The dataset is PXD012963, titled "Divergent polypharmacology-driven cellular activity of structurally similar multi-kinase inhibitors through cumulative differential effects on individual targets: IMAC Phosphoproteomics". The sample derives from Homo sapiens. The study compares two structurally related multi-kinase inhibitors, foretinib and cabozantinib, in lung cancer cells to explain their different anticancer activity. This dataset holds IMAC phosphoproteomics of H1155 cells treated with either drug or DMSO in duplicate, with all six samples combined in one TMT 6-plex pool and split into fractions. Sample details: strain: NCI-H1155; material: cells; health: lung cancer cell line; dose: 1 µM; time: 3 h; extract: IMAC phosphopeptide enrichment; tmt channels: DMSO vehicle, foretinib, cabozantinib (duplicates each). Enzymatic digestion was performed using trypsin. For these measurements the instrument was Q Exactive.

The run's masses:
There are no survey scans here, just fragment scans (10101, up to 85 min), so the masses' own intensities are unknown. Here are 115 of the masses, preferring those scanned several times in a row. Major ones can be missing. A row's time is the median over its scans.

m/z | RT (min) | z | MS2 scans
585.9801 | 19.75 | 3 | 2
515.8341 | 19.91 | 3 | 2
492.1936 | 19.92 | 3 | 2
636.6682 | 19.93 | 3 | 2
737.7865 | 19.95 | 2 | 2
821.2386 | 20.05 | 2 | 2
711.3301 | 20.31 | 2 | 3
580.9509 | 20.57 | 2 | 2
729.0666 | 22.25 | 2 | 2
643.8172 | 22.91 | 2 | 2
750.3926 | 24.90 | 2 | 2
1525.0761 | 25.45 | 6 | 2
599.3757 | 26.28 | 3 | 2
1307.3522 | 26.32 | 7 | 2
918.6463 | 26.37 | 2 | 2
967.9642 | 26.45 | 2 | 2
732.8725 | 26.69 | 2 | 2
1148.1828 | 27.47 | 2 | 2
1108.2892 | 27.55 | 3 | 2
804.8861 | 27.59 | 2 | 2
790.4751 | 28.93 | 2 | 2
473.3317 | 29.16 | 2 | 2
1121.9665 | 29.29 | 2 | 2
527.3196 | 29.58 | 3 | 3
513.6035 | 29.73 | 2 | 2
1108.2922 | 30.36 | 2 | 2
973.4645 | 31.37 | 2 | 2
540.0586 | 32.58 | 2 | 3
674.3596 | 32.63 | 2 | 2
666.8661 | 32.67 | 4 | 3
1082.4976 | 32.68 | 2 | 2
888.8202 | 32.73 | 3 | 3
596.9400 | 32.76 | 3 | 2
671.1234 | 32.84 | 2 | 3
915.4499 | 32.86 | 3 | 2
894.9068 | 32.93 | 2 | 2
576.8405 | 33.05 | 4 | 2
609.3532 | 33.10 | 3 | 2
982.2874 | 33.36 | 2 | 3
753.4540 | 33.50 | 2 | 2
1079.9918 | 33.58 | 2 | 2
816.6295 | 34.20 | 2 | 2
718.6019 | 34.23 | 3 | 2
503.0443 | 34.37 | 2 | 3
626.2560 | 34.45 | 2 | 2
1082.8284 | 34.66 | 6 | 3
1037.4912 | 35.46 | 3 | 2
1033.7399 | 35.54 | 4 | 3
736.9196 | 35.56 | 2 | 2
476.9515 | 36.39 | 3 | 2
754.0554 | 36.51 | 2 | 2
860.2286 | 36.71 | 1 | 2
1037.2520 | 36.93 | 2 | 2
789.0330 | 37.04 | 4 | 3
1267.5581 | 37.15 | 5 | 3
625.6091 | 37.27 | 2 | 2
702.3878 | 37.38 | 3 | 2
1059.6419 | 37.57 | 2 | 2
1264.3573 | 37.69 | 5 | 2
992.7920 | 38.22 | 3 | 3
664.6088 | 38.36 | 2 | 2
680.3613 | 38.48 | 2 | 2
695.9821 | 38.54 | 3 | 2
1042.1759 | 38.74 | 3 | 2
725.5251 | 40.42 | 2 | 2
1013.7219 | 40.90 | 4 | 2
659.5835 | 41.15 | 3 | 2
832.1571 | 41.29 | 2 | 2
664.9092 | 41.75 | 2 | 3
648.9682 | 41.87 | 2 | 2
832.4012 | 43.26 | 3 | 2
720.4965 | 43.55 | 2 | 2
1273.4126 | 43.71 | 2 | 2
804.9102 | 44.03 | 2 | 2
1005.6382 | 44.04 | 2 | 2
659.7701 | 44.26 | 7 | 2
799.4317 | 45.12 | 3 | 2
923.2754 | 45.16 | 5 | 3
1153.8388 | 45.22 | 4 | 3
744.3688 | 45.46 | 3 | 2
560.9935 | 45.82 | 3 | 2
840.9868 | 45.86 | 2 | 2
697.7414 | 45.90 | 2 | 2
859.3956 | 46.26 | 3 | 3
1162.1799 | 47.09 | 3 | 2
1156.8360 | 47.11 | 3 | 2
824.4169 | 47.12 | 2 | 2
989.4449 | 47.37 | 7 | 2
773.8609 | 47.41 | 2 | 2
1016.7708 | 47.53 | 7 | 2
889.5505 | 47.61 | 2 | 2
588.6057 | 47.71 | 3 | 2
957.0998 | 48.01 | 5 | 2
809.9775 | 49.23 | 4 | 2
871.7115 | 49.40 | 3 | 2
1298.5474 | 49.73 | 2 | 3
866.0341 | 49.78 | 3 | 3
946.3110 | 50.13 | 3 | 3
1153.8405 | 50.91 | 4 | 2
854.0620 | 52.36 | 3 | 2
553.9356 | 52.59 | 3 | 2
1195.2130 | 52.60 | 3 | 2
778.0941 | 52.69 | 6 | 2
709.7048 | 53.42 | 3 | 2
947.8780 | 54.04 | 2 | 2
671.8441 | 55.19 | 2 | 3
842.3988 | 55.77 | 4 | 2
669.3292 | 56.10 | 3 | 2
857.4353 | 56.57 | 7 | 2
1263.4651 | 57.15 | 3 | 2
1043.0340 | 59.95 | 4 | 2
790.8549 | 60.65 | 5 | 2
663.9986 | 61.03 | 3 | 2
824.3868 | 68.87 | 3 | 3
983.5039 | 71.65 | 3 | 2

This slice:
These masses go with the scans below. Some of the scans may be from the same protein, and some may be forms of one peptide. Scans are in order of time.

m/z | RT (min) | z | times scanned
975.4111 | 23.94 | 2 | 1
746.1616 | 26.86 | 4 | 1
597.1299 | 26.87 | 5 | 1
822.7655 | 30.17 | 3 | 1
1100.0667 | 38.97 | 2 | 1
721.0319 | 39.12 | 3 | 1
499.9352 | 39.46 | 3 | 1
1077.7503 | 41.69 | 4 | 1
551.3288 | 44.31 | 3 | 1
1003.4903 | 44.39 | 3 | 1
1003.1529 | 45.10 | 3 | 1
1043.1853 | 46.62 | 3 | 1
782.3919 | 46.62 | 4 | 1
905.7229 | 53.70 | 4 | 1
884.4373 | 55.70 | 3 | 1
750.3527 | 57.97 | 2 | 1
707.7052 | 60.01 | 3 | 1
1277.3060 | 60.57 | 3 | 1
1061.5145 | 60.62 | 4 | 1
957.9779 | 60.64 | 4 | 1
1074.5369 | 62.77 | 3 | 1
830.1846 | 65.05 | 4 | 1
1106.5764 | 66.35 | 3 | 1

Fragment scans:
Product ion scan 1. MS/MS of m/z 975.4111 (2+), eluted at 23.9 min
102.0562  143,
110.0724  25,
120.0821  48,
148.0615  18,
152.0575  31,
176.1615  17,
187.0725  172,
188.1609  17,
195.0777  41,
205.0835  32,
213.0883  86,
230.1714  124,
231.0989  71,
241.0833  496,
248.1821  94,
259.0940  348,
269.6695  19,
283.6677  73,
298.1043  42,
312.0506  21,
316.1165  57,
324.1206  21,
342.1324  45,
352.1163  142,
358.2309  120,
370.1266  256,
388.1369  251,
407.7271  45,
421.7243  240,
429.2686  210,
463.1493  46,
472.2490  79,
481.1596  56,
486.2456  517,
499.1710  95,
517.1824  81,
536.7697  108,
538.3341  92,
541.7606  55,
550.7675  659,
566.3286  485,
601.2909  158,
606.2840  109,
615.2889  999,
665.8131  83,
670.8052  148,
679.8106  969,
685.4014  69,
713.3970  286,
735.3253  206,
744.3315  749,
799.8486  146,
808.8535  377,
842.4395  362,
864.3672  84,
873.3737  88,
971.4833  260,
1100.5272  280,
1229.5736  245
Best match: [+229.1629]-QAHFEEEEEEEEEG, probability 99%
From: NAD kinase (NADK, O95544)
Annotation: 102.0562 is imm(E) | 110.0724 is imm(H) | 120.0821 is imm(F) | 187.0725 is y2-H2O | 205.0835 is y2 | 230.1714 is whole tag | 231.0989 is int. EE-CO | 241.0833 is int. EE-H2O | 259.0940 is int. EE | 316.1165 is y3-H2O | 358.2309 is b1 | 370.1266 is int. EEE-H2O | 388.1369 is int. EEE | 429.2686 is b2 | 517.1824 is int. EEEE | 538.3341 is a3 | 541.7606 is b7-H2O 2+ | 550.7675 is b7 2+ | 566.3286 is b3 | 606.2840 is b8-H2O 2+ | 615.2889 is b8 2+ | 670.8052 is b9-H2O 2+ | 679.8106 is b9 2+ | 685.4014 is a4 | 713.3970 is b4 | 735.3253 is b10-H2O 2+ | 744.3315 is b10 2+ | 799.8486 is b11-H2O 2+ | 808.8535 is b11 2+ | 842.4395 is b5 | 864.3672 is b12-H2O 2+ | 873.3737 is b12 2+ | 971.4833 is b6 | 1100.5272 is b7 | 1229.5736 is b8

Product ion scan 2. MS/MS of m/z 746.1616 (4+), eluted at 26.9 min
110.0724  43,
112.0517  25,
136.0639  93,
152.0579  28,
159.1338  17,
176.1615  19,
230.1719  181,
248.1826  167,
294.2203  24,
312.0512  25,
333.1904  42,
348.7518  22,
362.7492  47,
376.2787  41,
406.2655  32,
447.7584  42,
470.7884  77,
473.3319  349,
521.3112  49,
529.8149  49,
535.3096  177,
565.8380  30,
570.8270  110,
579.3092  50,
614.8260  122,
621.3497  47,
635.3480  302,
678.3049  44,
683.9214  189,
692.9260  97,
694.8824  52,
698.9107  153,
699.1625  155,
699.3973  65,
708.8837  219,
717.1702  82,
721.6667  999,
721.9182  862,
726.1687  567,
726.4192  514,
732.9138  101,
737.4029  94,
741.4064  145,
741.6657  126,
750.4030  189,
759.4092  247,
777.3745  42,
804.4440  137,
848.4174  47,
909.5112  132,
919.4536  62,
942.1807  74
Best match: [+229.1629]-K[+229.1629]HSEEAEFTPPLK[+229.1629]C[+57.0215]S[+79.9663]PK[+229.1629], probability 95%
From: DNA-directed RNA polymerase I subunit RPA43 (POLR1F, Q3B726)
Annotation: 110.0724 is imm(H) | 230.1719 is whole tag | 294.2203 is b1 2+ | 362.7492 is b2 2+ | 376.2787 is y1 | 406.2655 is b3 2+ | 470.7884 is b4 2+ | 473.3319 is y2 | 535.3096 is b5 2+ | 570.8270 is b6 2+ | 635.3480 is b7 2+ | 683.9214 is y8-H3PO4 2+ | 708.8837 is b8 2+ | 721.6667 is precursor-H3PO4 4+ | 721.9182 is precursor-H3PO4 4+ 13C | 732.9138 is y8 2+ | 750.4030 is b9-H2O 2+ | 759.4092 is b9 2+

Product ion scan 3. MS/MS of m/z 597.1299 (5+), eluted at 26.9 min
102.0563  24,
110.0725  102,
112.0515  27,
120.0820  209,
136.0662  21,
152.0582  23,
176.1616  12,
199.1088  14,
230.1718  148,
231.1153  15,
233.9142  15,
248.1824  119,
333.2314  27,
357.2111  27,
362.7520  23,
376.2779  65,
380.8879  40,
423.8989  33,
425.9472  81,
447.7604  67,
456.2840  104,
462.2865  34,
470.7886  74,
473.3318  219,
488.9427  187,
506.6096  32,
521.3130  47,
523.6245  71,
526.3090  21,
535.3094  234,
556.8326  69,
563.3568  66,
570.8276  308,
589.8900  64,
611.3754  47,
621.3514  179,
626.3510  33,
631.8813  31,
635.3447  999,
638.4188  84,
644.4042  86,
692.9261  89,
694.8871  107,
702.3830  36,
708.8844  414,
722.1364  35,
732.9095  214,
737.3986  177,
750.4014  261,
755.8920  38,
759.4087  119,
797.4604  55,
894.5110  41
The same neutral mass as scan 2, in a different charge state and at about the same time. Shared peaks include that scan's b5 2+, b6 2+, b7 2+, b8 2+, b9 2+, y1, y2 and y8 2+.
Best match: [+229.1629]-K[+229.1629]HSEEAEFTPPLK[+229.1629]C[+57.0215]S[+79.9663]PK[+229.1629], probability 65%; [+229.1629]-K[+229.1629]HSEEAEFT[+79.9663]PPLK[+229.1629]C[+57.0215]SPK[+229.1629], probability 30%
The site of the modification is ambiguous.
From: DNA-directed RNA polymerase I subunit RPA43 (POLR1F, Q3B726)
Annotation for the first candidate: 102.0563 is imm(E) | 110.0725 is imm(H) | 120.0820 is imm(F) | 199.1088 is int. TP | 230.1718 is whole tag | 357.2111 is b5 3+ | 362.7520 is b2 2+ | 376.2779 is y1 | 380.8879 is b6 3+ | 423.8989 is b7 3+ | 470.7886 is b4 2+ | 473.3318 is y2 | 488.9427 is y8 3+ | 506.6096 is b9 3+ | 526.3090 is b5-H2O 2+ | 535.3094 is b5 2+ | 570.8276 is b6 2+ | 635.3447 is b7 2+ | 702.3830 is y4-H3PO4 | 708.8844 is b8 2+ | 732.9095 is y8 2+ | 750.4014 is b9-H2O 2+ | 759.4087 is b9 2+

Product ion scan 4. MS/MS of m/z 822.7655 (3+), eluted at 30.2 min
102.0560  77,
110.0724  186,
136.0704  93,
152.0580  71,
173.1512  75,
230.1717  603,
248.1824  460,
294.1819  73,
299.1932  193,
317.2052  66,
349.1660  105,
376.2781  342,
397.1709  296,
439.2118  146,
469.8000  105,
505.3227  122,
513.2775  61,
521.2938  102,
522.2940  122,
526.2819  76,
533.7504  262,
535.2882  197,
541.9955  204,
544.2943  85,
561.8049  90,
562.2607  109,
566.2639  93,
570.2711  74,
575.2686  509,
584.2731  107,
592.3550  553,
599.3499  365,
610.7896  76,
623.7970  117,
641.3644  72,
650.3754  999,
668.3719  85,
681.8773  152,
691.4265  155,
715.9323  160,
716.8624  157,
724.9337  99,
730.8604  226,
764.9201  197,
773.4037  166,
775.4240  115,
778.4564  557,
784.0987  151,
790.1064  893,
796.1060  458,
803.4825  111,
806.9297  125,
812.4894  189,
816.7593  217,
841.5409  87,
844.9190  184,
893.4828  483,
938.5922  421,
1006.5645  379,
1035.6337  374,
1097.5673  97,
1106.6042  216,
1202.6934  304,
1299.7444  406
Best match: [+229.1629]-SGRS[+79.9663]PTGNTPPVIDSVSEK[+229.1629], probability 65%; [+229.1629]-S[+79.9663]GRSPTGNTPPVIDSVSEK[+229.1629], probability 35%
The site of the modification is ambiguous.
From: Adenomatous polyposis coli protein (APC, P25054)
Annotation for the first candidate: 102.0560 is imm(E) | 230.1717 is whole tag | 294.1819 is int. PPV | 317.2052 is b1 | 349.1660 is b4 2+ | 376.2781 is y1 | 439.2118 is b6-H2O 2+ | 505.3227 is y2 | 522.2940 is int. PPVID | 533.7504 is b8 2+ | 535.2882 is b9-H3PO4 2+ | 575.2686 is b9-H2O 2+ | 584.2731 is b9 2+ | 592.3550 is y3 | 599.3499 is b4-H3PO4 | 623.7970 is b10-H2O 2+ | 641.3644 is y10-H2O 2+ | 650.3754 is y10 2+ | 681.8773 is b12-H3PO4 2+ | 691.4265 is y4 | 730.8604 is b12 2+ | 778.4564 is y5 | 790.1064 is precursor-H3PO4 3+ | 816.7593 is precursor-H2O 3+ | 844.9190 is b14 2+ | 893.4828 is y6 | 1006.5645 is y7 | 1202.6934 is y9 | 1299.7444 is y10

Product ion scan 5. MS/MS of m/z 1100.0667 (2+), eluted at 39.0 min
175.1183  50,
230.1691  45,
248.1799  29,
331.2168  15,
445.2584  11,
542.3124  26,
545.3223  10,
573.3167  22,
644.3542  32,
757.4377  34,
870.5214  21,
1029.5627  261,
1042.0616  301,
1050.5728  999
Best match: [+229.1629]-TNQAILSQLYQS[+79.9663]PNRR selected as M+1, probability 70%; [+229.1629]-TNQAILS[+79.9663]QLYQSPNRR selected as M+1, probability 20%
The site of the modification is ambiguous.
From: ELAV-like protein 2 (ELAVL2, Q12926)
Annotation for the first candidate: 175.1183 is y1 | 230.1691 is whole tag | 331.2168 is b1 | 445.2584 is b2 | 542.3124 is y4 | 545.3223 is a3 | 573.3167 is b3 | 644.3542 is b4 | 757.4377 is b5 | 870.5214 is b6 | 1050.5728 is precursor-H3PO4 2+

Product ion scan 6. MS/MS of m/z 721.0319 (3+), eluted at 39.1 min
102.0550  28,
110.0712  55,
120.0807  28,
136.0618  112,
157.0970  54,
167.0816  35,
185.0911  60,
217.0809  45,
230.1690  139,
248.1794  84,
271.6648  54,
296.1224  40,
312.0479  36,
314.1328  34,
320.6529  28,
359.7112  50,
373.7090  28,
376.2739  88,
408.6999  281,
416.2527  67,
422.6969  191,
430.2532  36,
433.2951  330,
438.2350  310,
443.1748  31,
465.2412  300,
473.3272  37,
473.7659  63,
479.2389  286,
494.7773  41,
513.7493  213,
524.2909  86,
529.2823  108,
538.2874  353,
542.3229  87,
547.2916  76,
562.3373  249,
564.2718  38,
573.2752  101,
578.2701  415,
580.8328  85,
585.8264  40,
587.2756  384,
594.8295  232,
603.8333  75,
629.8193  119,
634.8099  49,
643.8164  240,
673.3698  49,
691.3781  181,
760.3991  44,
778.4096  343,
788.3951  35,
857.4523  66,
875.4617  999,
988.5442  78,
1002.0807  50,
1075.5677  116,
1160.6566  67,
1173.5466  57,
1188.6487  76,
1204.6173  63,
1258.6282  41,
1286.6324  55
Best match: [+229.1629]-RSS[+79.9663]GFISELPSEEGK[+229.1629], probability 60%; [+229.1629]-RS[+79.9663]SGFISELPSEEGK[+229.1629], probability 40%
The site of the modification is ambiguous.
From: F-actin-uncapping protein LRRC16A (CARMIL1, Q5VZK9)
Annotation for the first candidate: 102.0550 is imm(E) | 120.0807 is imm(F) | 157.0970 is int. PS-CO | 167.0816 is int. PS-H2O | 185.0911 is int. PS | 217.0809 is int. SE | 230.1690 is whole tag | 271.6648 is b3-H3PO4 2+ | 296.1224 is int. PSE-H2O | 314.1328 is int. PSE | 320.6529 is b3 2+ | 373.7090 is b5-H3PO4 2+ | 376.2739 is y1 | 422.6969 is b5 2+ | 430.2532 is b6-H3PO4 2+ | 433.2951 is y2 | 438.2350 is y6 2+ | 443.1748 is int. PSEE | 473.7659 is b7-H3PO4 2+ | 479.2389 is b6 2+ | 494.7773 is y7 2+ | 513.7493 is b7-H2O 2+ | 538.2874 is b8-H3PO4 2+ | 542.3229 is b3-H3PO4 | 562.3373 is y3 | 578.2701 is b8-H2O 2+ | 587.2756 is b8 2+ | 594.8295 is b9-H3PO4 2+ | 634.8099 is b9-H2O 2+ | 643.8164 is b9 2+ | 673.3698 is y4-H2O | 691.3781 is y4 | 760.3991 is y5-H2O | 778.4096 is y5 | 857.4523 is y6-H2O | 875.4617 is y6 | 988.5442 is y7 | 1075.5677 is b8-H3PO4 | 1173.5466 is b8 | 1188.6487 is b9-H3PO4 | 1204.6173 is y9 | 1258.6282 is a9 | 1286.6324 is b9

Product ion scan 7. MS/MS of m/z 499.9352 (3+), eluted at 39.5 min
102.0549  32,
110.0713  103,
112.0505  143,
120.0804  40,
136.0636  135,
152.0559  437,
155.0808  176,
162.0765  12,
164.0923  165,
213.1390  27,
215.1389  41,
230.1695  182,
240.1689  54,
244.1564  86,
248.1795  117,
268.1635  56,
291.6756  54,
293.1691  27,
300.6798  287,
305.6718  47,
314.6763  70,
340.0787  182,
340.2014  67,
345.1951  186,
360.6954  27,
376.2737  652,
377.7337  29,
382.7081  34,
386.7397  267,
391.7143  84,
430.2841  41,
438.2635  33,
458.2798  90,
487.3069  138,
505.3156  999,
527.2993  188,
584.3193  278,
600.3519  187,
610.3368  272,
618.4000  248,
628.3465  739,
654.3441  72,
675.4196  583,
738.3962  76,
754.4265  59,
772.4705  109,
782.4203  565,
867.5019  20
Best match: [+229.1629]-DLS[+79.9663]TPGLEK[+229.1629], probability 90%; [+229.1629]-DLST[+79.9663]PGLEK[+229.1629], probability 5%
The site of the modification is ambiguous.
From: Microtubule-associated protein 1B (MAP1B, P46821)
Annotation for the first candidate: 102.0549 is imm(E) | 155.0808 is int. PG | 230.1695 is whole tag | 244.1564 is y2-H2O 2+ | 268.1635 is int. PGL | 345.1951 is b1 | 376.2737 is y1 | 377.7337 is y5-H2O 2+ | 386.7397 is y5 2+ | 430.2841 is a2 | 458.2798 is b2 | 487.3069 is y2-H2O | 505.3156 is y2 | 527.2993 is b3-H3PO4 | 618.4000 is y3 | 628.3465 is b4-H3PO4 | 675.4196 is y4 | 772.4705 is y5 | 782.4203 is b6-H3PO4

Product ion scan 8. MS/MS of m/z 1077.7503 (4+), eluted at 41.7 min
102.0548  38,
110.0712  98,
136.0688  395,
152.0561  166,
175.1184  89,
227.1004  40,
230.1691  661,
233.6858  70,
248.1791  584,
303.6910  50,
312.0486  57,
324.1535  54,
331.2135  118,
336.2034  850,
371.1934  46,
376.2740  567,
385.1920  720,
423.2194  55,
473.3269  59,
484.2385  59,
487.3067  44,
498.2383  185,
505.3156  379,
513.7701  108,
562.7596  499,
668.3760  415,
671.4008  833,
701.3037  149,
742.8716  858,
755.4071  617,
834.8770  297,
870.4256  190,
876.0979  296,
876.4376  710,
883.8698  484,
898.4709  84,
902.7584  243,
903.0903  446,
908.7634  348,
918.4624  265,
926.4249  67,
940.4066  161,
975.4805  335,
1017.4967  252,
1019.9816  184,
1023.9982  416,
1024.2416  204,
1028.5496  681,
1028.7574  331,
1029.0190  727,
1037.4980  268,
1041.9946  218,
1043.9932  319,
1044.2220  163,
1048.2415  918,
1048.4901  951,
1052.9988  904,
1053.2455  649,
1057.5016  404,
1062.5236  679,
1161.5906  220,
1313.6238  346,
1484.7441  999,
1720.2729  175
Best match: [+229.1629]-TTRT[+79.9663]PEEGGYSYDISEK[+229.1629]TTS[+79.9663]PPEVSGYSYEK[+229.1629] selected as M+2, probability 65%; [+229.1629]-TTRT[+79.9663]PEEGGYSYDISEK[+229.1629]T[+79.9663]TSPPEVSGYSYEK[+229.1629] selected as M+2, probability 5%; [+229.1629]-TT[+79.9663]RTPEEGGYSYDISEK[+229.1629]TTS[+79.9663]PPEVSGYSYEK[+229.1629] selected as M+2, probability 5%; [+229.1629]-TTRT[+79.9663]PEEGGYSYDIS[+79.9663]EK[+229.1629]TTSPPEVSGYSYEK[+229.1629] selected as M+2, probability 5%
The site of the modification is ambiguous.
From: Microtubule-associated protein 1B (MAP1B, P46821)
Annotation for the first candidate: 102.0548 is imm(E) | 227.1004 is int. PE | 230.1691 is whole tag | 324.1535 is int. PPE | 331.2135 is b1 | 336.2034 is b4-H3PO4 2+ | 376.2740 is y1 | 385.1920 is b4 2+ | 423.2194 is int. PPEV | 487.3067 is y2-H2O | 498.2383 is b6 2+ | 505.3156 is y2 | 513.7701 is b7-H3PO4 2+ | 562.7596 is b7 2+ | 668.3760 is y3 | 671.4008 is b4-H3PO4 | 701.3037 is b10 2+ | 742.8716 is y11 2+ | 755.4071 is y4 | 834.8770 is b13-H3PO4 2+ | 883.8698 is b13 2+ | 918.4624 is y5 | 940.4066 is b14 2+ | 975.4805 is y6 | 1062.5236 is y7 | 1161.5906 is y8 | 1484.7441 is y11

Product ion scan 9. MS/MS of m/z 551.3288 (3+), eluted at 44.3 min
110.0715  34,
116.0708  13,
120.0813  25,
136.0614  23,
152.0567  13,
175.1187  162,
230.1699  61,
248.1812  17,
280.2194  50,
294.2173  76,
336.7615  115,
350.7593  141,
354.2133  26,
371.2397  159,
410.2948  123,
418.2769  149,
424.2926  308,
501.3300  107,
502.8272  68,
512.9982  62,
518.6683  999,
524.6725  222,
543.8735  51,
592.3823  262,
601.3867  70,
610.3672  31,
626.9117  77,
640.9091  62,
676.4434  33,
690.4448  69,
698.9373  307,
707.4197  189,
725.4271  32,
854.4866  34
Best match: [+229.1629]-K[+229.1629]IFPGLS[+79.9663]PVR, probability 99%
From: F-actin-uncapping protein LRRC16A (CARMIL1, Q5VZK9)
Annotation: 120.0813 is imm(F) | 175.1187 is y1 | 230.1699 is whole tag | 294.2173 is b1 2+ | 350.7593 is b2 2+ | 354.2133 is y3-NH3 | 371.2397 is y3 | 424.2926 is b3 2+ | 501.3300 is b5 2+ | 518.6683 is precursor-H3PO4 3+ | 592.3823 is b7-H3PO4 2+ | 610.3672 is y6-H3PO4 | 640.9091 is b8-H3PO4 2+ | 690.4448 is b9-H3PO4 2+ | 707.4197 is y7-H3PO4 | 854.4866 is y8-H3PO4

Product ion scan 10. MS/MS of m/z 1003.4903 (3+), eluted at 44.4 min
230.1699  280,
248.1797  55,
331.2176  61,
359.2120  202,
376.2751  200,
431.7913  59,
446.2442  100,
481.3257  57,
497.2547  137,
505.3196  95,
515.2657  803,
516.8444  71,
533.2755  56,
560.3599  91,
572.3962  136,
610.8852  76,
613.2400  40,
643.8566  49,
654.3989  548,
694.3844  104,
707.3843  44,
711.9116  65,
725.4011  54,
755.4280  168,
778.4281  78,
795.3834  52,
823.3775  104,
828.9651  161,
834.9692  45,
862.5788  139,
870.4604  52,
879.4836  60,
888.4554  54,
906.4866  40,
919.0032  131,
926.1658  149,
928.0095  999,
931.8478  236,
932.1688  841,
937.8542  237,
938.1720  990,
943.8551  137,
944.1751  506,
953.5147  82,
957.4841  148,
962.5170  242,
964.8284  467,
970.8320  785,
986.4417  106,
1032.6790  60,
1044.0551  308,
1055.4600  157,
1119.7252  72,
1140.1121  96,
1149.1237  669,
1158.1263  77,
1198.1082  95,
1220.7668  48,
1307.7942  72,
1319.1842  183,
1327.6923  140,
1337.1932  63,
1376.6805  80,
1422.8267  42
Best match: [+229.1629]-ESS[+79.9663]PLYS[+79.9663]PTFSDSTSAVK[+229.1629]EK[+229.1629] selected as M+1, probability 98%
From: Microtubule-associated protein 1B (MAP1B, P46821)
Annotation: 230.1699 is whole tag | 331.2176 is a1 | 359.2120 is b1 | 376.2751 is y1 | 431.7913 is y3 2+ | 446.2442 is b2 | 481.3257 is y4 2+ | 505.3196 is y2 | 515.2657 is b3-H3PO4 | 516.8444 is y5 2+ | 560.3599 is y6 2+ | 610.8852 is y7 2+ | 613.2400 is b3 | 654.3989 is y8 2+ | 711.9116 is y9 2+ | 725.4011 is b5-H3PO4 | 755.4280 is y10 2+ | 795.3834 is a5 | 823.3775 is b5 | 828.9651 is y11 2+ | 862.5788 is y3 | 879.4836 is y12 2+ | 888.4554 is b6-H3PO4 | 919.0032 is y13-H2O 2+ | 928.0095 is y13 2+ | 962.5170 is y14-H3PO4 2+ | 986.4417 is b6 | 1032.6790 is y5 | 1044.0551 is y15-H3PO4 2+ | 1055.4600 is b7-H3PO4 | 1119.7252 is y6 | 1149.1237 is y17-H3PO4 2+ | 1198.1082 is y17 2+ | 1220.7668 is y7 | 1307.7942 is y8 | 1422.8267 is y9

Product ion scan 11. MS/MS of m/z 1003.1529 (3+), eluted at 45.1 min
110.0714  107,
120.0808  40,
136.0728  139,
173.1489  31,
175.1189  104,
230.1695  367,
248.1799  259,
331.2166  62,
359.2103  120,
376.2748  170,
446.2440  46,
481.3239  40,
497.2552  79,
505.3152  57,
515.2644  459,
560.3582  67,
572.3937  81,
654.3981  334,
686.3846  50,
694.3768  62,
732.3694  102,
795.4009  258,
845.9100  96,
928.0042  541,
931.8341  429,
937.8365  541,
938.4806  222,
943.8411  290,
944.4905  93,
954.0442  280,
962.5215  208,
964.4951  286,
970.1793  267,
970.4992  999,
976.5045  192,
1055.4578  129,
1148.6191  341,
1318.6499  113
Best match: [+229.1629]-ESS[+79.9663]PLYS[+79.9663]PTFSDSTSAVK[+229.1629]EK[+229.1629], probability 95%
From: Microtubule-associated protein 1B (MAP1B, P46821)
Annotation: 120.0808 is imm(F) | 136.0728 is imm(Y) | 230.1695 is whole tag | 331.2166 is a1 | 359.2103 is b1 | 376.2748 is y1 | 446.2440 is b2 | 481.3239 is y4 2+ | 505.3152 is y2 | 515.2644 is b3-H3PO4 | 560.3582 is y6 2+ | 654.3981 is y8 2+ | 928.0042 is y13 2+ | 962.5215 is y14-H3PO4 2+ | 970.4992 is precursor-H3PO4 3+ | 1055.4578 is b7-H3PO4

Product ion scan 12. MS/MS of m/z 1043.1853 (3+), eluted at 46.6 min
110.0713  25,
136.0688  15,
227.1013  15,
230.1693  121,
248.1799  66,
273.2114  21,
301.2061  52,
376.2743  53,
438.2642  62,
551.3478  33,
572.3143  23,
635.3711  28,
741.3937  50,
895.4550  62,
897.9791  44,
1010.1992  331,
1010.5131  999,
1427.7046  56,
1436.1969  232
Best match: [+229.1629]-AHLS[+79.9663]ENELEALEK[+229.1629]NDMEQMK[+229.1629] selected as M+1, probability 75%; [+229.1629]-AHLS[+79.9663]EN[+0.9840]ELEALEK[+229.1629]NDMEQMK[+229.1629], probability 15%
The 1 Da shift has two readings: isotope or deamidation.
From: RNA-binding protein 10 (RBM10, P98175)
Annotation for the first candidate: 110.0713 is imm(H) | 230.1693 is whole tag | 273.2114 is a1 | 301.2061 is b1 | 376.2743 is y1 | 438.2642 is b2 | 551.3478 is b3 | 635.3711 is y3 | 741.3937 is y8 2+ | 895.4550 is y5 | 897.9791 is y11 2+ | 1010.1992 is precursor-H3PO4 3+

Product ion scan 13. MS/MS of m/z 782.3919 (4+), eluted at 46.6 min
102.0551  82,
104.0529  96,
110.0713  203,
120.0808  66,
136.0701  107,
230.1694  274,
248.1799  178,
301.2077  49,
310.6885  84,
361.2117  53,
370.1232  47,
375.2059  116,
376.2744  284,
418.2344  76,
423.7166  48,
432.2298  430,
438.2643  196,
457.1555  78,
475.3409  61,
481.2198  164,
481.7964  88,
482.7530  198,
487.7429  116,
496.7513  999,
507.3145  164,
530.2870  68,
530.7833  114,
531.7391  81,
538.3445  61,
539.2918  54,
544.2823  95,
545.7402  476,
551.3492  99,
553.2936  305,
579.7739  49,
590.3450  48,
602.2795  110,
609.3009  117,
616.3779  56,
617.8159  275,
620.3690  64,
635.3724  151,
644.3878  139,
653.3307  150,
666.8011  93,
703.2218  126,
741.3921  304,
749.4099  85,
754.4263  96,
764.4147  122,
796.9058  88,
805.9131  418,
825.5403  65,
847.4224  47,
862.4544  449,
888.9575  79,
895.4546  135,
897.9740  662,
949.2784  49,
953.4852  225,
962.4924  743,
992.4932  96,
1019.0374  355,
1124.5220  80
Best match: [+229.1629]-AHLS[+79.9663]ENELEALEK[+229.1629]NDMEQMK[+229.1629], probability 99%
From: RNA-binding protein 10 (RBM10, P98175)
Annotation: 102.0551 is imm(E) | 104.0529 is imm(M) | 110.0713 is imm(H) | 230.1694 is whole tag | 301.2077 is b1 | 310.6885 is b4-H3PO4 2+ | 375.2059 is b5-H3PO4 2+ | 376.2744 is y1 | 432.2298 is b6-H3PO4 2+ | 438.2643 is b2 | 481.2198 is b6 2+ | 496.7513 is b7-H3PO4 2+ | 507.3145 is y2 | 545.7402 is b7 2+ | 551.3492 is b3 | 553.2936 is b8-H3PO4 2+ | 602.2795 is b8 2+ | 617.8159 is b9-H3PO4 2+ | 620.3690 is b4-H3PO4 | 635.3724 is y3 | 653.3307 is b10-H3PO4 2+ | 666.8011 is b9 2+ | 741.3921 is y8 2+ | 749.4099 is b5-H3PO4 | 764.4147 is y4 | 796.9058 is y9-H2O 2+ | 805.9131 is y9 2+ | 862.4544 is y10 2+ | 895.4546 is y5 | 897.9740 is y11 2+ | 953.4852 is y12-H2O 2+ | 962.4924 is y12 2+ | 992.4932 is b7-H3PO4 | 1019.0374 is y13 2+ | 1124.5220 is y7

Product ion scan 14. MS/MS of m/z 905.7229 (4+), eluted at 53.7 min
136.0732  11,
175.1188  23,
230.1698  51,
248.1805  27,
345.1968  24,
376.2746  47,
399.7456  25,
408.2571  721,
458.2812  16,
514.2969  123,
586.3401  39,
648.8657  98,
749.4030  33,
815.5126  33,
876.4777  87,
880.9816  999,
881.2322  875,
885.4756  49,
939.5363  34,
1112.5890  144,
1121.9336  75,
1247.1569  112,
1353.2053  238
Best match: [+229.1629]-DLQYITVSK[+229.1629]EELSSGDSLS[+79.9663]PDPWK[+229.1629]R selected as M+2, probability 75%; [+229.1629]-DLQYITVSK[+229.1629]EELSSGDS[+79.9663]LSPDPWK[+229.1629]R selected as M+2, probability 15%
The site of the modification is ambiguous.
From: Afadin (AFDN, P55196)
Annotation for the first candidate: 136.0732 is imm(Y) | 175.1188 is y1 | 230.1698 is whole tag | 345.1968 is b1 | 399.7456 is y4-NH3 2+ | 408.2571 is y4 2+ | 458.2812 is b2 | 514.2969 is y6 2+ | 586.3401 is b3 | 648.8657 is y9-H3PO4 2+ | 749.4030 is b4 | 815.5126 is y4 | 939.5363 is b12 2+ | 1112.5890 is b16 2+ | 1247.1569 is b19-H3PO4 2+ | 1353.2053 is b21-H3PO4 2+

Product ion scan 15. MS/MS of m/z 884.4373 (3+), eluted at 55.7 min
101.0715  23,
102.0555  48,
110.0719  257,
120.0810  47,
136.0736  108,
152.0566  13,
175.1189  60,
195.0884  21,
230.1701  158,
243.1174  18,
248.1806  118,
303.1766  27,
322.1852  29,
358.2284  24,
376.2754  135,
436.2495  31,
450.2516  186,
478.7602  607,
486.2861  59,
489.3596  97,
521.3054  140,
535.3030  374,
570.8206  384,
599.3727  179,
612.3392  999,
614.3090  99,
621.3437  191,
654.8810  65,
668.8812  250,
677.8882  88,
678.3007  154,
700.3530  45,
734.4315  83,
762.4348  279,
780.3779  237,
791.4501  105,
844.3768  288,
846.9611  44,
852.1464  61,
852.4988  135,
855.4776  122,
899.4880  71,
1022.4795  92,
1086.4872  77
Best match: [+229.1629]-QGAIYHGLATLLNQPS[+79.9663]PMM[+15.9949]QR, probability 50%; [+229.1629]-QGAIYHGLATLLNQPS[+79.9663]PM[+15.9949]MQR, probability 50%
The site of the modification is ambiguous.
From: Afadin (AFDN, P55196)
Annotation for the first candidate: 101.0715 is imm(Q) | 110.0719 is imm(H) | 136.0736 is imm(Y) | 175.1189 is y1 | 195.0884 is int. HG | 230.1701 is whole tag | 303.1766 is y2 | 358.2284 is b1 | 450.2516 is b6 2+ | 478.7602 is b7 2+ | 486.2861 is b3 | 535.3030 is b8 2+ | 570.8206 is b9 2+ | 599.3727 is b4 | 612.3392 is b10-H2O 2+ | 614.3090 is y5-CH4SO | 621.3437 is b10 2+ | 668.8812 is b11-H2O 2+ | 677.8882 is b11 2+ | 678.3007 is y5 | 734.4315 is b12 2+ | 762.4348 is b5 | 791.4501 is b13 2+ | 844.3768 is y7-H3PO4 | 846.9611 is b14-NH3 2+ | 855.4776 is b14 2+ | 899.4880 is b6 | 1086.4872 is y9-H3PO4

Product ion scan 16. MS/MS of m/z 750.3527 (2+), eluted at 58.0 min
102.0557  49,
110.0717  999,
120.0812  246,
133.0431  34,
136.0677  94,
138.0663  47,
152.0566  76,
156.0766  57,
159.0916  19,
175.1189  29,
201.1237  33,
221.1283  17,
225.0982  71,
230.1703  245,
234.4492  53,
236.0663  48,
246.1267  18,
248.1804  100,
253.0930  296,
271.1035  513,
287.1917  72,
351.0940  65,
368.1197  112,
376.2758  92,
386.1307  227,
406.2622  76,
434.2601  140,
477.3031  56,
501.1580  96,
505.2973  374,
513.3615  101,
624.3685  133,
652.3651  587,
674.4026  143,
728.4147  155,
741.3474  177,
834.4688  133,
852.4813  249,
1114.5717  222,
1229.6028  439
Best match: [+229.1629]-GFAFVTFDDHD, probability 99%
From: Heterogeneous nuclear ribonucleoprotein A1 (HNRNPA1, P09651) (or a close relative)
Annotation: 110.0717 is imm(H) | 120.0812 is imm(F) | 201.1237 is int. VT | 230.1703 is whole tag | 253.0930 is y2-H2O | 271.1035 is y2 | 287.1917 is b1 | 368.1197 is y3-H2O | 386.1307 is y3 | 406.2622 is a2 | 434.2601 is b2 | 477.3031 is a3 | 501.1580 is y4 | 505.2973 is b3 | 624.3685 is a4 | 652.3651 is b4 | 741.3474 is precursor-H2O 2+ | 834.4688 is b6-H2O | 852.4813 is b6 | 1114.5717 is b8 | 1229.6028 is b9

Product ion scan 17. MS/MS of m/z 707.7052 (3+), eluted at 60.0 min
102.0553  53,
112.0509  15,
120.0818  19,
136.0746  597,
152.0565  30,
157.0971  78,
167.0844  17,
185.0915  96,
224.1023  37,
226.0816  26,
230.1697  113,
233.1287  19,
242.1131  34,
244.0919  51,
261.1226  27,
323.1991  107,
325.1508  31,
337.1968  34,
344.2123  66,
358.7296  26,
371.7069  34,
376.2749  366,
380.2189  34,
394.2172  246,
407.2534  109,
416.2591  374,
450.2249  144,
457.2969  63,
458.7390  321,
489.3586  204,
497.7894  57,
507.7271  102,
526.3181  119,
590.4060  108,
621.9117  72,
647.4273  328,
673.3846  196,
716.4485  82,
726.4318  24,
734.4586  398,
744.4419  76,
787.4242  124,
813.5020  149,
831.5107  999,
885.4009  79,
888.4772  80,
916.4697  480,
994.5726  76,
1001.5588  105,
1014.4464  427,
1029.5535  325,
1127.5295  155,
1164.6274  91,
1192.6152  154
Best match: [+229.1629]-NLS[+79.9663]FNELYPSGTLK[+229.1629], probability 99%
From: Protein ELYS (AHCTF1, Q8WYP5)
Annotation: 102.0553 is imm(E) | 120.0818 is imm(F) | 136.0746 is imm(Y) | 157.0971 is int. PS-CO | 185.0915 is int. PS | 224.1023 is int. PSG-H2O | 226.0816 is int. NE-H2O | 230.1697 is whole tag | 233.1287 is int. YP-CO | 242.1131 is int. PSG | 244.0919 is int. NE | 261.1226 is int. YP | 344.2123 is b1 | 358.7296 is y5-H2O 2+ | 376.2749 is y1 | 407.2534 is y6-H2O 2+ | 416.2591 is y6 2+ | 457.2969 is b2 | 489.3586 is y2 | 497.7894 is y7 2+ | 526.3181 is b3-H3PO4 | 590.4060 is y3 | 647.4273 is y4 | 673.3846 is b4-H3PO4 | 716.4485 is y5-H2O | 734.4586 is y5 | 787.4242 is b5-H3PO4 | 813.5020 is y6-H2O | 831.5107 is y6 | 885.4009 is b5 | 916.4697 is b6-H3PO4 | 994.5726 is y7 | 1014.4464 is b6 | 1029.5535 is b7-H3PO4 | 1127.5295 is b7 | 1192.6152 is b8-H3PO4

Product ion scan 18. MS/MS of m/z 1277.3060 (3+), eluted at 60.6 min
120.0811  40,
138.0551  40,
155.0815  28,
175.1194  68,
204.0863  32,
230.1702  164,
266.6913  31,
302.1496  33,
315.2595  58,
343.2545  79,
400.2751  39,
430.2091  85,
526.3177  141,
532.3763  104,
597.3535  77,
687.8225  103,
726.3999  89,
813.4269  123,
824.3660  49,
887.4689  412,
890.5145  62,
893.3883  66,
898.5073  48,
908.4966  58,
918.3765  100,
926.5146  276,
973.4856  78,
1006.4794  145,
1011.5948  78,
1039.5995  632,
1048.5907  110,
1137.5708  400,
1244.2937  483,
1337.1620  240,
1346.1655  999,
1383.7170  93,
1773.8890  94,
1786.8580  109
Best match: [+229.1629]-LGGS[+79.9663]AESLIPGFQSTQGDAFATTSFSAGTAEK[+229.1629]R selected as M+2, probability 90%
From: AP2-associated protein kinase 1 (AAK1, Q2M2I8)
Annotation: 120.0811 is imm(F) | 155.0815 is int. PG | 175.1194 is y1 | 230.1702 is whole tag | 266.6913 is y2 2+ | 302.1496 is int. PGF | 315.2595 is a1 | 343.2545 is b1 | 400.2751 is b2 | 430.2091 is int. PGFQ | 526.3177 is b4-H3PO4 | 532.3763 is y2 | 597.3535 is b5-H3PO4 | 726.3999 is b6-H3PO4 | 813.4269 is b7-H3PO4 | 824.3660 is b6 | 887.4689 is y15 2+ | 890.5145 is y6 | 893.3883 is b7-H2O | 926.5146 is b8-H3PO4 | 973.4856 is y17 2+ | 1006.4794 is b8-H2O | 1039.5995 is b9-H3PO4 | 1048.5907 is y8 | 1137.5708 is b9 | 1337.1620 is y24-H2O 2+ | 1346.1655 is y24 2+ | 1383.7170 is y11

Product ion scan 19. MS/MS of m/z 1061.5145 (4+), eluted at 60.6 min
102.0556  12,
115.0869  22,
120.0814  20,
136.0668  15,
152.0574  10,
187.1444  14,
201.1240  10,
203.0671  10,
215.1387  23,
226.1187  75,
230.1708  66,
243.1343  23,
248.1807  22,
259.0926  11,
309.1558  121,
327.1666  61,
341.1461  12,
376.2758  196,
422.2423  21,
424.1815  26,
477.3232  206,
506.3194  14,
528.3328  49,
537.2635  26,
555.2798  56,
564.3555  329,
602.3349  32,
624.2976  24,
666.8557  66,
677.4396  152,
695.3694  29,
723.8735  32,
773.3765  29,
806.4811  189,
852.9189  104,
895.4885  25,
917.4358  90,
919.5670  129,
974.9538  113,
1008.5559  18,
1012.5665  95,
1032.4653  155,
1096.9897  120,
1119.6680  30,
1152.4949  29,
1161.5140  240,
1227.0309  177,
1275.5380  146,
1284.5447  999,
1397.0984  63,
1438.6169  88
Best match: [+229.1629]-K[+229.1629]EAEGTEEGGEEEDDEEMDPQTIDSLIELSTK[+229.1629] selected as M+2, probability 98%
From: Neurosecretory protein VGF (VGF, O15240)
Annotation: 102.0556 is imm(E) | 187.1444 is int. TI-CO | 201.1240 is int. SL | 203.0671 is int. DS | 215.1387 is int. TI | 226.1187 is int. PQ | 230.1708 is whole tag | 243.1343 is int. IE | 259.0926 is int. EE | 309.1558 is int. PQT-H2O | 327.1666 is int. PQT | 341.1461 is int. DPQ | 376.2758 is y1 | 477.3232 is y2 | 555.2798 is int. PQTID | 564.3555 is y3 | 602.3349 is b7 2+ | 666.8557 is b8 2+ | 677.4396 is y4 | 695.3694 is b9 2+ | 723.8735 is b10 2+ | 806.4811 is y5 | 852.9189 is b12 2+ | 917.4358 is b13 2+ | 919.5670 is y6 | 974.9538 is b14 2+ | 1032.4653 is b15 2+ | 1096.9897 is b16 2+ | 1152.4949 is b17-H2O 2+ | 1161.5140 is b17 2+ | 1227.0309 is b18 2+ | 1275.5380 is b19-H2O 2+ | 1284.5447 is b19 2+ | 1397.0984 is b21 2+ | 1438.6169 is b22-H2O 2+

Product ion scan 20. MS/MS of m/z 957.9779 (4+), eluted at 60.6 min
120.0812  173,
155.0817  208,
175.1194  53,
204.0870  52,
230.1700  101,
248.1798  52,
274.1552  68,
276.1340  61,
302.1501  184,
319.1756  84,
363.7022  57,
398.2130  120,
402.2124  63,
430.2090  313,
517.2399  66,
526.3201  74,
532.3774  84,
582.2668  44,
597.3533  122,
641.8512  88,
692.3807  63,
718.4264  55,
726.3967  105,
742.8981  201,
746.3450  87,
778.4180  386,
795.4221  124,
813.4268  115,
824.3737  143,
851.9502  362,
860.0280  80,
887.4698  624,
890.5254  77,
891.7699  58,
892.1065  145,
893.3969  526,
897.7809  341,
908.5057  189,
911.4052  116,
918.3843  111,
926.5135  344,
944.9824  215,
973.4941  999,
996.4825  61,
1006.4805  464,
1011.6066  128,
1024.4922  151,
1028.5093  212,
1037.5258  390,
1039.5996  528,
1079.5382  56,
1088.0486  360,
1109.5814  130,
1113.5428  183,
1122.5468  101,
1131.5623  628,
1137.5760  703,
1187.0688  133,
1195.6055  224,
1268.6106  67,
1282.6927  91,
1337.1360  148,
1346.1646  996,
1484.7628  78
Best match: [+229.1629]-LGGS[+79.9663]AESLIPGFQSTQGDAFATTSFSAGTAEK[+229.1629]R selected as M+1, probability 98%
From: AP2-associated protein kinase 1 (AAK1, Q2M2I8)
Annotation: 120.0812 is imm(F) | 155.0817 is int. PG | 175.1194 is y1 | 230.1700 is whole tag | 276.1340 is int. FQ | 302.1501 is int. PGF | 430.2090 is int. PGFQ | 517.2399 is int. PGFQS | 526.3201 is b4-H3PO4 | 532.3774 is y2 | 597.3533 is b5-H3PO4 | 641.8512 is y10 2+ | 692.3807 is y11 2+ | 726.3967 is b6-H3PO4 | 742.8981 is y12 2+ | 778.4180 is y13 2+ | 813.4268 is b7-H3PO4 | 824.3737 is b6 | 851.9502 is y14 2+ | 887.4698 is y15 2+ | 890.5254 is y6 | 893.3969 is b7-H2O | 897.7809 is y24 3+ | 911.4052 is b7 | 926.5135 is b8-H3PO4 | 944.9824 is y16 2+ | 973.4941 is y17 2+ | 1006.4805 is b8-H2O | 1024.4922 is b8 | 1028.5093 is y18-H2O 2+ | 1037.5258 is y18 2+ | 1039.5996 is b9-H3PO4 | 1079.5382 is y19-NH3 2+ | 1088.0486 is y19 2+ | 1109.5814 is a9 | 1131.5623 is y20 2+ | 1137.5760 is b9 | 1187.0688 is y21-NH3 2+ | 1282.6927 is y10 | 1346.1646 is y24 2+

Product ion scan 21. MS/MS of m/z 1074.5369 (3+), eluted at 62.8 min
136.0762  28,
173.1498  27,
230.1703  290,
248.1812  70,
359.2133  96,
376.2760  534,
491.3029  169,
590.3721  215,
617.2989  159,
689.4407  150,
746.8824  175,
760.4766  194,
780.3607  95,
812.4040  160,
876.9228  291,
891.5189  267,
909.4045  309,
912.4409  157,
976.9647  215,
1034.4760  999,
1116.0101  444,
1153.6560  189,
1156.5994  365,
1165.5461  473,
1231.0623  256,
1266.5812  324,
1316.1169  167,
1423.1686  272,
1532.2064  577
Best match: [+229.1629]-EEEYEPEK[+229.1629]MEAEDYVMAVVDK[+229.1629] selected as M+1, probability 99%
From: Microtubule-associated protein 1B (MAP1B, P46821)
Annotation: 136.0762 is imm(Y) | 230.1703 is whole tag | 359.2133 is b1 | 376.2760 is y1 | 491.3029 is y2 | 590.3721 is y3 | 617.2989 is b3 | 689.4407 is y4 | 746.8824 is b8 2+ | 760.4766 is y5 | 780.3607 is b4 | 812.4040 is b9 2+ | 876.9228 is b10 2+ | 891.5189 is y6 | 909.4045 is b5 | 912.4409 is b11 2+ | 976.9647 is b12 2+ | 1034.4760 is b13 2+ | 1116.0101 is b14 2+ | 1153.6560 is y8 | 1156.5994 is y16 2+ | 1165.5461 is b15 2+ | 1231.0623 is b16 2+ | 1266.5812 is b17 2+ | 1316.1169 is b18 2+ | 1423.1686 is b20 2+

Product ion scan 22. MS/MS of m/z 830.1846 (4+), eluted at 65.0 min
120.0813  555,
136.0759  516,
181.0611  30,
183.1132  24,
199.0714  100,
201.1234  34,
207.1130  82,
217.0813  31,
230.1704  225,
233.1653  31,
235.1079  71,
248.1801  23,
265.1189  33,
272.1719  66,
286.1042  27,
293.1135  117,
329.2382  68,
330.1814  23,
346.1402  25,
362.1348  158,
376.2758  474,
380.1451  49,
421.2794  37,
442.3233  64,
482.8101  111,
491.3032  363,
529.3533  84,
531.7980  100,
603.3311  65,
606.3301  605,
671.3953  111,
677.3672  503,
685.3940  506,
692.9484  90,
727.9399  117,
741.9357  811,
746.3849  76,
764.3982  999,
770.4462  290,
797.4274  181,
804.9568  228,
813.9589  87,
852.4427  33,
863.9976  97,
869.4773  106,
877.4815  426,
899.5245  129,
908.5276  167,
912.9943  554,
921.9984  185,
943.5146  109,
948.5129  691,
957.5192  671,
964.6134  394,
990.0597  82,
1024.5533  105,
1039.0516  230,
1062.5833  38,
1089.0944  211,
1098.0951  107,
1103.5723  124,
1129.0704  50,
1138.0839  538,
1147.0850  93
Best match: [+229.1629]-VLSPLRS[+79.9663]PPLIGSESAYESFLSADDK[+229.1629] selected as M+1, probability 60%; [+229.1629]-VLS[+79.9663]PLRSPPLIGSESAYESFLSADDK[+229.1629] selected as M+1, probability 35%
The site of the modification is ambiguous.
From: Microtubule-associated protein 1B (MAP1B, P46821)
Annotation for the first candidate: 120.0813 is imm(F) | 136.0759 is imm(Y) | 183.1132 is int. LS-H2O | 199.0714 is int. SE-H2O | 201.1234 is int. LS | 207.1130 is int. AY-CO | 217.0813 is int. SE | 230.1704 is whole tag | 235.1079 is int. AY | 265.1189 is int. YE-CO | 293.1135 is int. YE | 329.2382 is b1 | 330.1814 is y4-H2O 2+ | 362.1348 is int. YES-H2O | 376.2758 is y1 | 380.1451 is int. YES | 421.2794 is int. PPLI | 442.3233 is b2 | 482.8101 is b7-H3PO4 2+ | 491.3032 is y2 | 529.3533 is b3 | 531.7980 is b7 2+ | 606.3301 is y3 | 677.3672 is y4 | 685.3940 is b10 2+ | 692.9484 is b11-H3PO4 2+ | 741.9357 is b11 2+ | 746.3849 is y5-H2O | 764.3982 is y5 | 770.4462 is b12 2+ | 804.9568 is b13-H2O 2+ | 813.9589 is b13 2+ | 869.4773 is b14-H2O 2+ | 877.4815 is y6 | 908.5276 is b16-H3PO4 2+ | 912.9943 is b15-H2O 2+ | 921.9984 is b15 2+ | 948.5129 is b16-H2O 2+ | 957.5192 is b16 2+ | 964.6134 is b7-H3PO4 | 990.0597 is b17-H3PO4 2+ | 1024.5533 is y7 | 1039.0516 is b17 2+ | 1062.5833 is b7 | 1098.0951 is b19-H3PO4 2+ | 1103.5723 is b18 2+ | 1138.0839 is b19-H2O 2+ | 1147.0850 is b19 2+

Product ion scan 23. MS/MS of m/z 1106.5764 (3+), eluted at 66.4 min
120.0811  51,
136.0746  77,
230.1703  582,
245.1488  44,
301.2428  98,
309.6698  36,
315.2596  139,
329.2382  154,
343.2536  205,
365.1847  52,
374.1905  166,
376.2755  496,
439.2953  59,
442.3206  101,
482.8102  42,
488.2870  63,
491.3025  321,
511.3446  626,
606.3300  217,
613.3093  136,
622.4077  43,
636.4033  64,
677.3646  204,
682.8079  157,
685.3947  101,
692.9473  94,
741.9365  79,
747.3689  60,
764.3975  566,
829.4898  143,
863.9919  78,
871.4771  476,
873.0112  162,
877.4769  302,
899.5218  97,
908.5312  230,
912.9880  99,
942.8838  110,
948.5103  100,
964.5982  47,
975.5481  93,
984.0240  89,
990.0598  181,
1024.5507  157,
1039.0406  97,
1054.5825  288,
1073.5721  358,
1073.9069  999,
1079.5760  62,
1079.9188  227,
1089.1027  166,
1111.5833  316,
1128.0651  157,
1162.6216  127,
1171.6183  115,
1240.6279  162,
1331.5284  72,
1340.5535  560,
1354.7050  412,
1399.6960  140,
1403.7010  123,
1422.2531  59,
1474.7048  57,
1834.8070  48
Best match: [+229.1629]-VLS[+79.9663]PLRSPPLIGSESAYESFLSADDK[+229.1629] selected as M+1, probability 99%
From: Microtubule-associated protein 1B (MAP1B, P46821)
Annotation: 120.0811 is imm(F) | 136.0746 is imm(Y) | 230.1703 is whole tag | 301.2428 is a1 | 329.2382 is b1 | 374.1905 is y5-NH3 2+ | 376.2755 is y1 | 439.2953 is b6-H3PO4 2+ | 442.3206 is b2 | 482.8102 is b7-H3PO4 2+ | 488.2870 is b6 2+ | 491.3025 is y2 | 511.3446 is b3-H3PO4 | 606.3300 is y3 | 636.4033 is b10-H3PO4 2+ | 677.3646 is y4 | 685.3947 is b10 2+ | 692.9473 is b11-H3PO4 2+ | 741.9365 is b11 2+ | 747.3689 is y5-NH3 | 764.3975 is y5 | 829.4898 is b14-H3PO4 2+ | 873.0112 is b15-H3PO4 2+ | 877.4769 is y6 | 908.5312 is b16-H3PO4 2+ | 912.9880 is b15-H2O 2+ | 948.5103 is b16-H2O 2+ | 975.5481 is b6 | 990.0598 is b17-H3PO4 2+ | 1024.5507 is y7 | 1039.0406 is b17 2+ | 1054.5825 is b18-H3PO4 2+ | 1073.5721 is precursor-H3PO4 3+ | 1073.9069 is precursor-H3PO4 3+ 13C | 1111.5833 is y8 | 1128.0651 is y19 2+ | 1171.6183 is b20-H3PO4 2+ | 1240.6279 is y9 | 1354.7050 is y23 2+ | 1403.7010 is y10 | 1422.2531 is b25-H3PO4 2+

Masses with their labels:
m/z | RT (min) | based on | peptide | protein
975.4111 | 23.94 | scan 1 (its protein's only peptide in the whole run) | [+229.1629]-QAHFEEEEEEEEEG | NADK (rests on one peptide)
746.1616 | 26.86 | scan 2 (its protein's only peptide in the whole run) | [+229.1629]-K[+229.1629]HSEEAEFTPPLK[+229.1629]C[+57.0215]S[+79.9663]PK[+229.1629] | POLR1F (rests on one peptide)
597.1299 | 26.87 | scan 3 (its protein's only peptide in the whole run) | [+229.1629]-K[+229.1629]HSEEAEFTPPLK[+229.1629]C[+57.0215]S[+79.9663]PK[+229.1629] (site uncertain) | POLR1F (rests on one peptide)
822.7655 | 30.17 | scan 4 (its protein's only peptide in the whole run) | [+229.1629]-SGRS[+79.9663]PTGNTPPVIDSVSEK[+229.1629] (site uncertain) | APC (rests on one peptide)
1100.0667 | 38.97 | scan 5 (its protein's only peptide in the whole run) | [+229.1629]-TNQAILSQLYQS[+79.9663]PNRR selected as M+1 (site uncertain) | ELAVL2 (rests on one peptide)
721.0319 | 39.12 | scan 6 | [+229.1629]-RSS[+79.9663]GFISELPSEEGK[+229.1629] (site uncertain) | CARMIL1
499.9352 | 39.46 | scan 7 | [+229.1629]-DLS[+79.9663]TPGLEK[+229.1629] (site uncertain) | MAP1B
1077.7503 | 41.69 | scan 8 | [+229.1629]-TTRT[+79.9663]PEEGGYSYDISEK[+229.1629]TTS[+79.9663]PPEVSGYSYEK[+229.1629] selected as M+2 (site uncertain) | MAP1B
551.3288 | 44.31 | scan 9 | [+229.1629]-K[+229.1629]IFPGLS[+79.9663]PVR | CARMIL1
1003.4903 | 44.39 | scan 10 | [+229.1629]-ESS[+79.9663]PLYS[+79.9663]PTFSDSTSAVK[+229.1629]EK[+229.1629] selected as M+1 | MAP1B
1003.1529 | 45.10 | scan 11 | [+229.1629]-ESS[+79.9663]PLYS[+79.9663]PTFSDSTSAVK[+229.1629]EK[+229.1629] | MAP1B
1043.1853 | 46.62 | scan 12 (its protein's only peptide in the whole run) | [+229.1629]-AHLS[+79.9663]ENELEALEK[+229.1629]NDMEQMK[+229.1629] selected as M+1 (uncertain) | RBM10 (rests on one peptide)
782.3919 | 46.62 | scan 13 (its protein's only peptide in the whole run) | [+229.1629]-AHLS[+79.9663]ENELEALEK[+229.1629]NDMEQMK[+229.1629] | RBM10 (rests on one peptide)
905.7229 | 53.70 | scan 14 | [+229.1629]-DLQYITVSK[+229.1629]EELSSGDSLS[+79.9663]PDPWK[+229.1629]R selected as M+2 (site uncertain) | AFDN
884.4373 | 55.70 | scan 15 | [+229.1629]-QGAIYHGLATLLNQPS[+79.9663]PMM[+15.9949]QR (site uncertain) | AFDN
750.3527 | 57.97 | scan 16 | [+229.1629]-GFAFVTFDDHD | HNRNPA1 (or a close relative)
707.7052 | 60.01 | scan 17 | [+229.1629]-NLS[+79.9663]FNELYPSGTLK[+229.1629] | AHCTF1
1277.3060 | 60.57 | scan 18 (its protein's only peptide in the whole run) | [+229.1629]-LGGS[+79.9663]AESLIPGFQSTQGDAFATTSFSAGTAEK[+229.1629]R selected as M+2 | AAK1 (rests on one peptide)
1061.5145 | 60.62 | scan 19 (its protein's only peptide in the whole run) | [+229.1629]-K[+229.1629]EAEGTEEGGEEEDDEEMDPQTIDSLIELSTK[+229.1629] selected as M+2 | VGF (rests on one peptide)
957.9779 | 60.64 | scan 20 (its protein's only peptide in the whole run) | [+229.1629]-LGGS[+79.9663]AESLIPGFQSTQGDAFATTSFSAGTAEK[+229.1629]R selected as M+1 | AAK1 (rests on one peptide)
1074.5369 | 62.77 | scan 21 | [+229.1629]-EEEYEPEK[+229.1629]MEAEDYVMAVVDK[+229.1629] selected as M+1 | MAP1B
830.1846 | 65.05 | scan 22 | [+229.1629]-VLSPLRS[+79.9663]PPLIGSESAYESFLSADDK[+229.1629] selected as M+1 (site uncertain) | MAP1B
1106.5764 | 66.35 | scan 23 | [+229.1629]-VLS[+79.9663]PLRSPPLIGSESAYESFLSADDK[+229.1629] selected as M+1 | MAP1B

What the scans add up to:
- Scans 6 and 9: 2 peptides of F-actin-uncapping protein LRRC16A (CARMIL1, Q5VZK9). These scans cover residues 116-125 and 966-980 of its 1371 residues.
- Scans 7, 8, 10, 11, 21, 22 and 23: 5 peptides of Microtubule-associated protein 1B (MAP1B, P46821). These scans cover residues 1031-1051, 1394-1419, 1791-1810, 1850-1858 and 1946-1976 of its 2468 residues.
- Scans 14 and 15: 2 peptides of Afadin (AFDN, P55196). These scans cover residues 1092-1112 and 1494-1518 of its 1824 residues.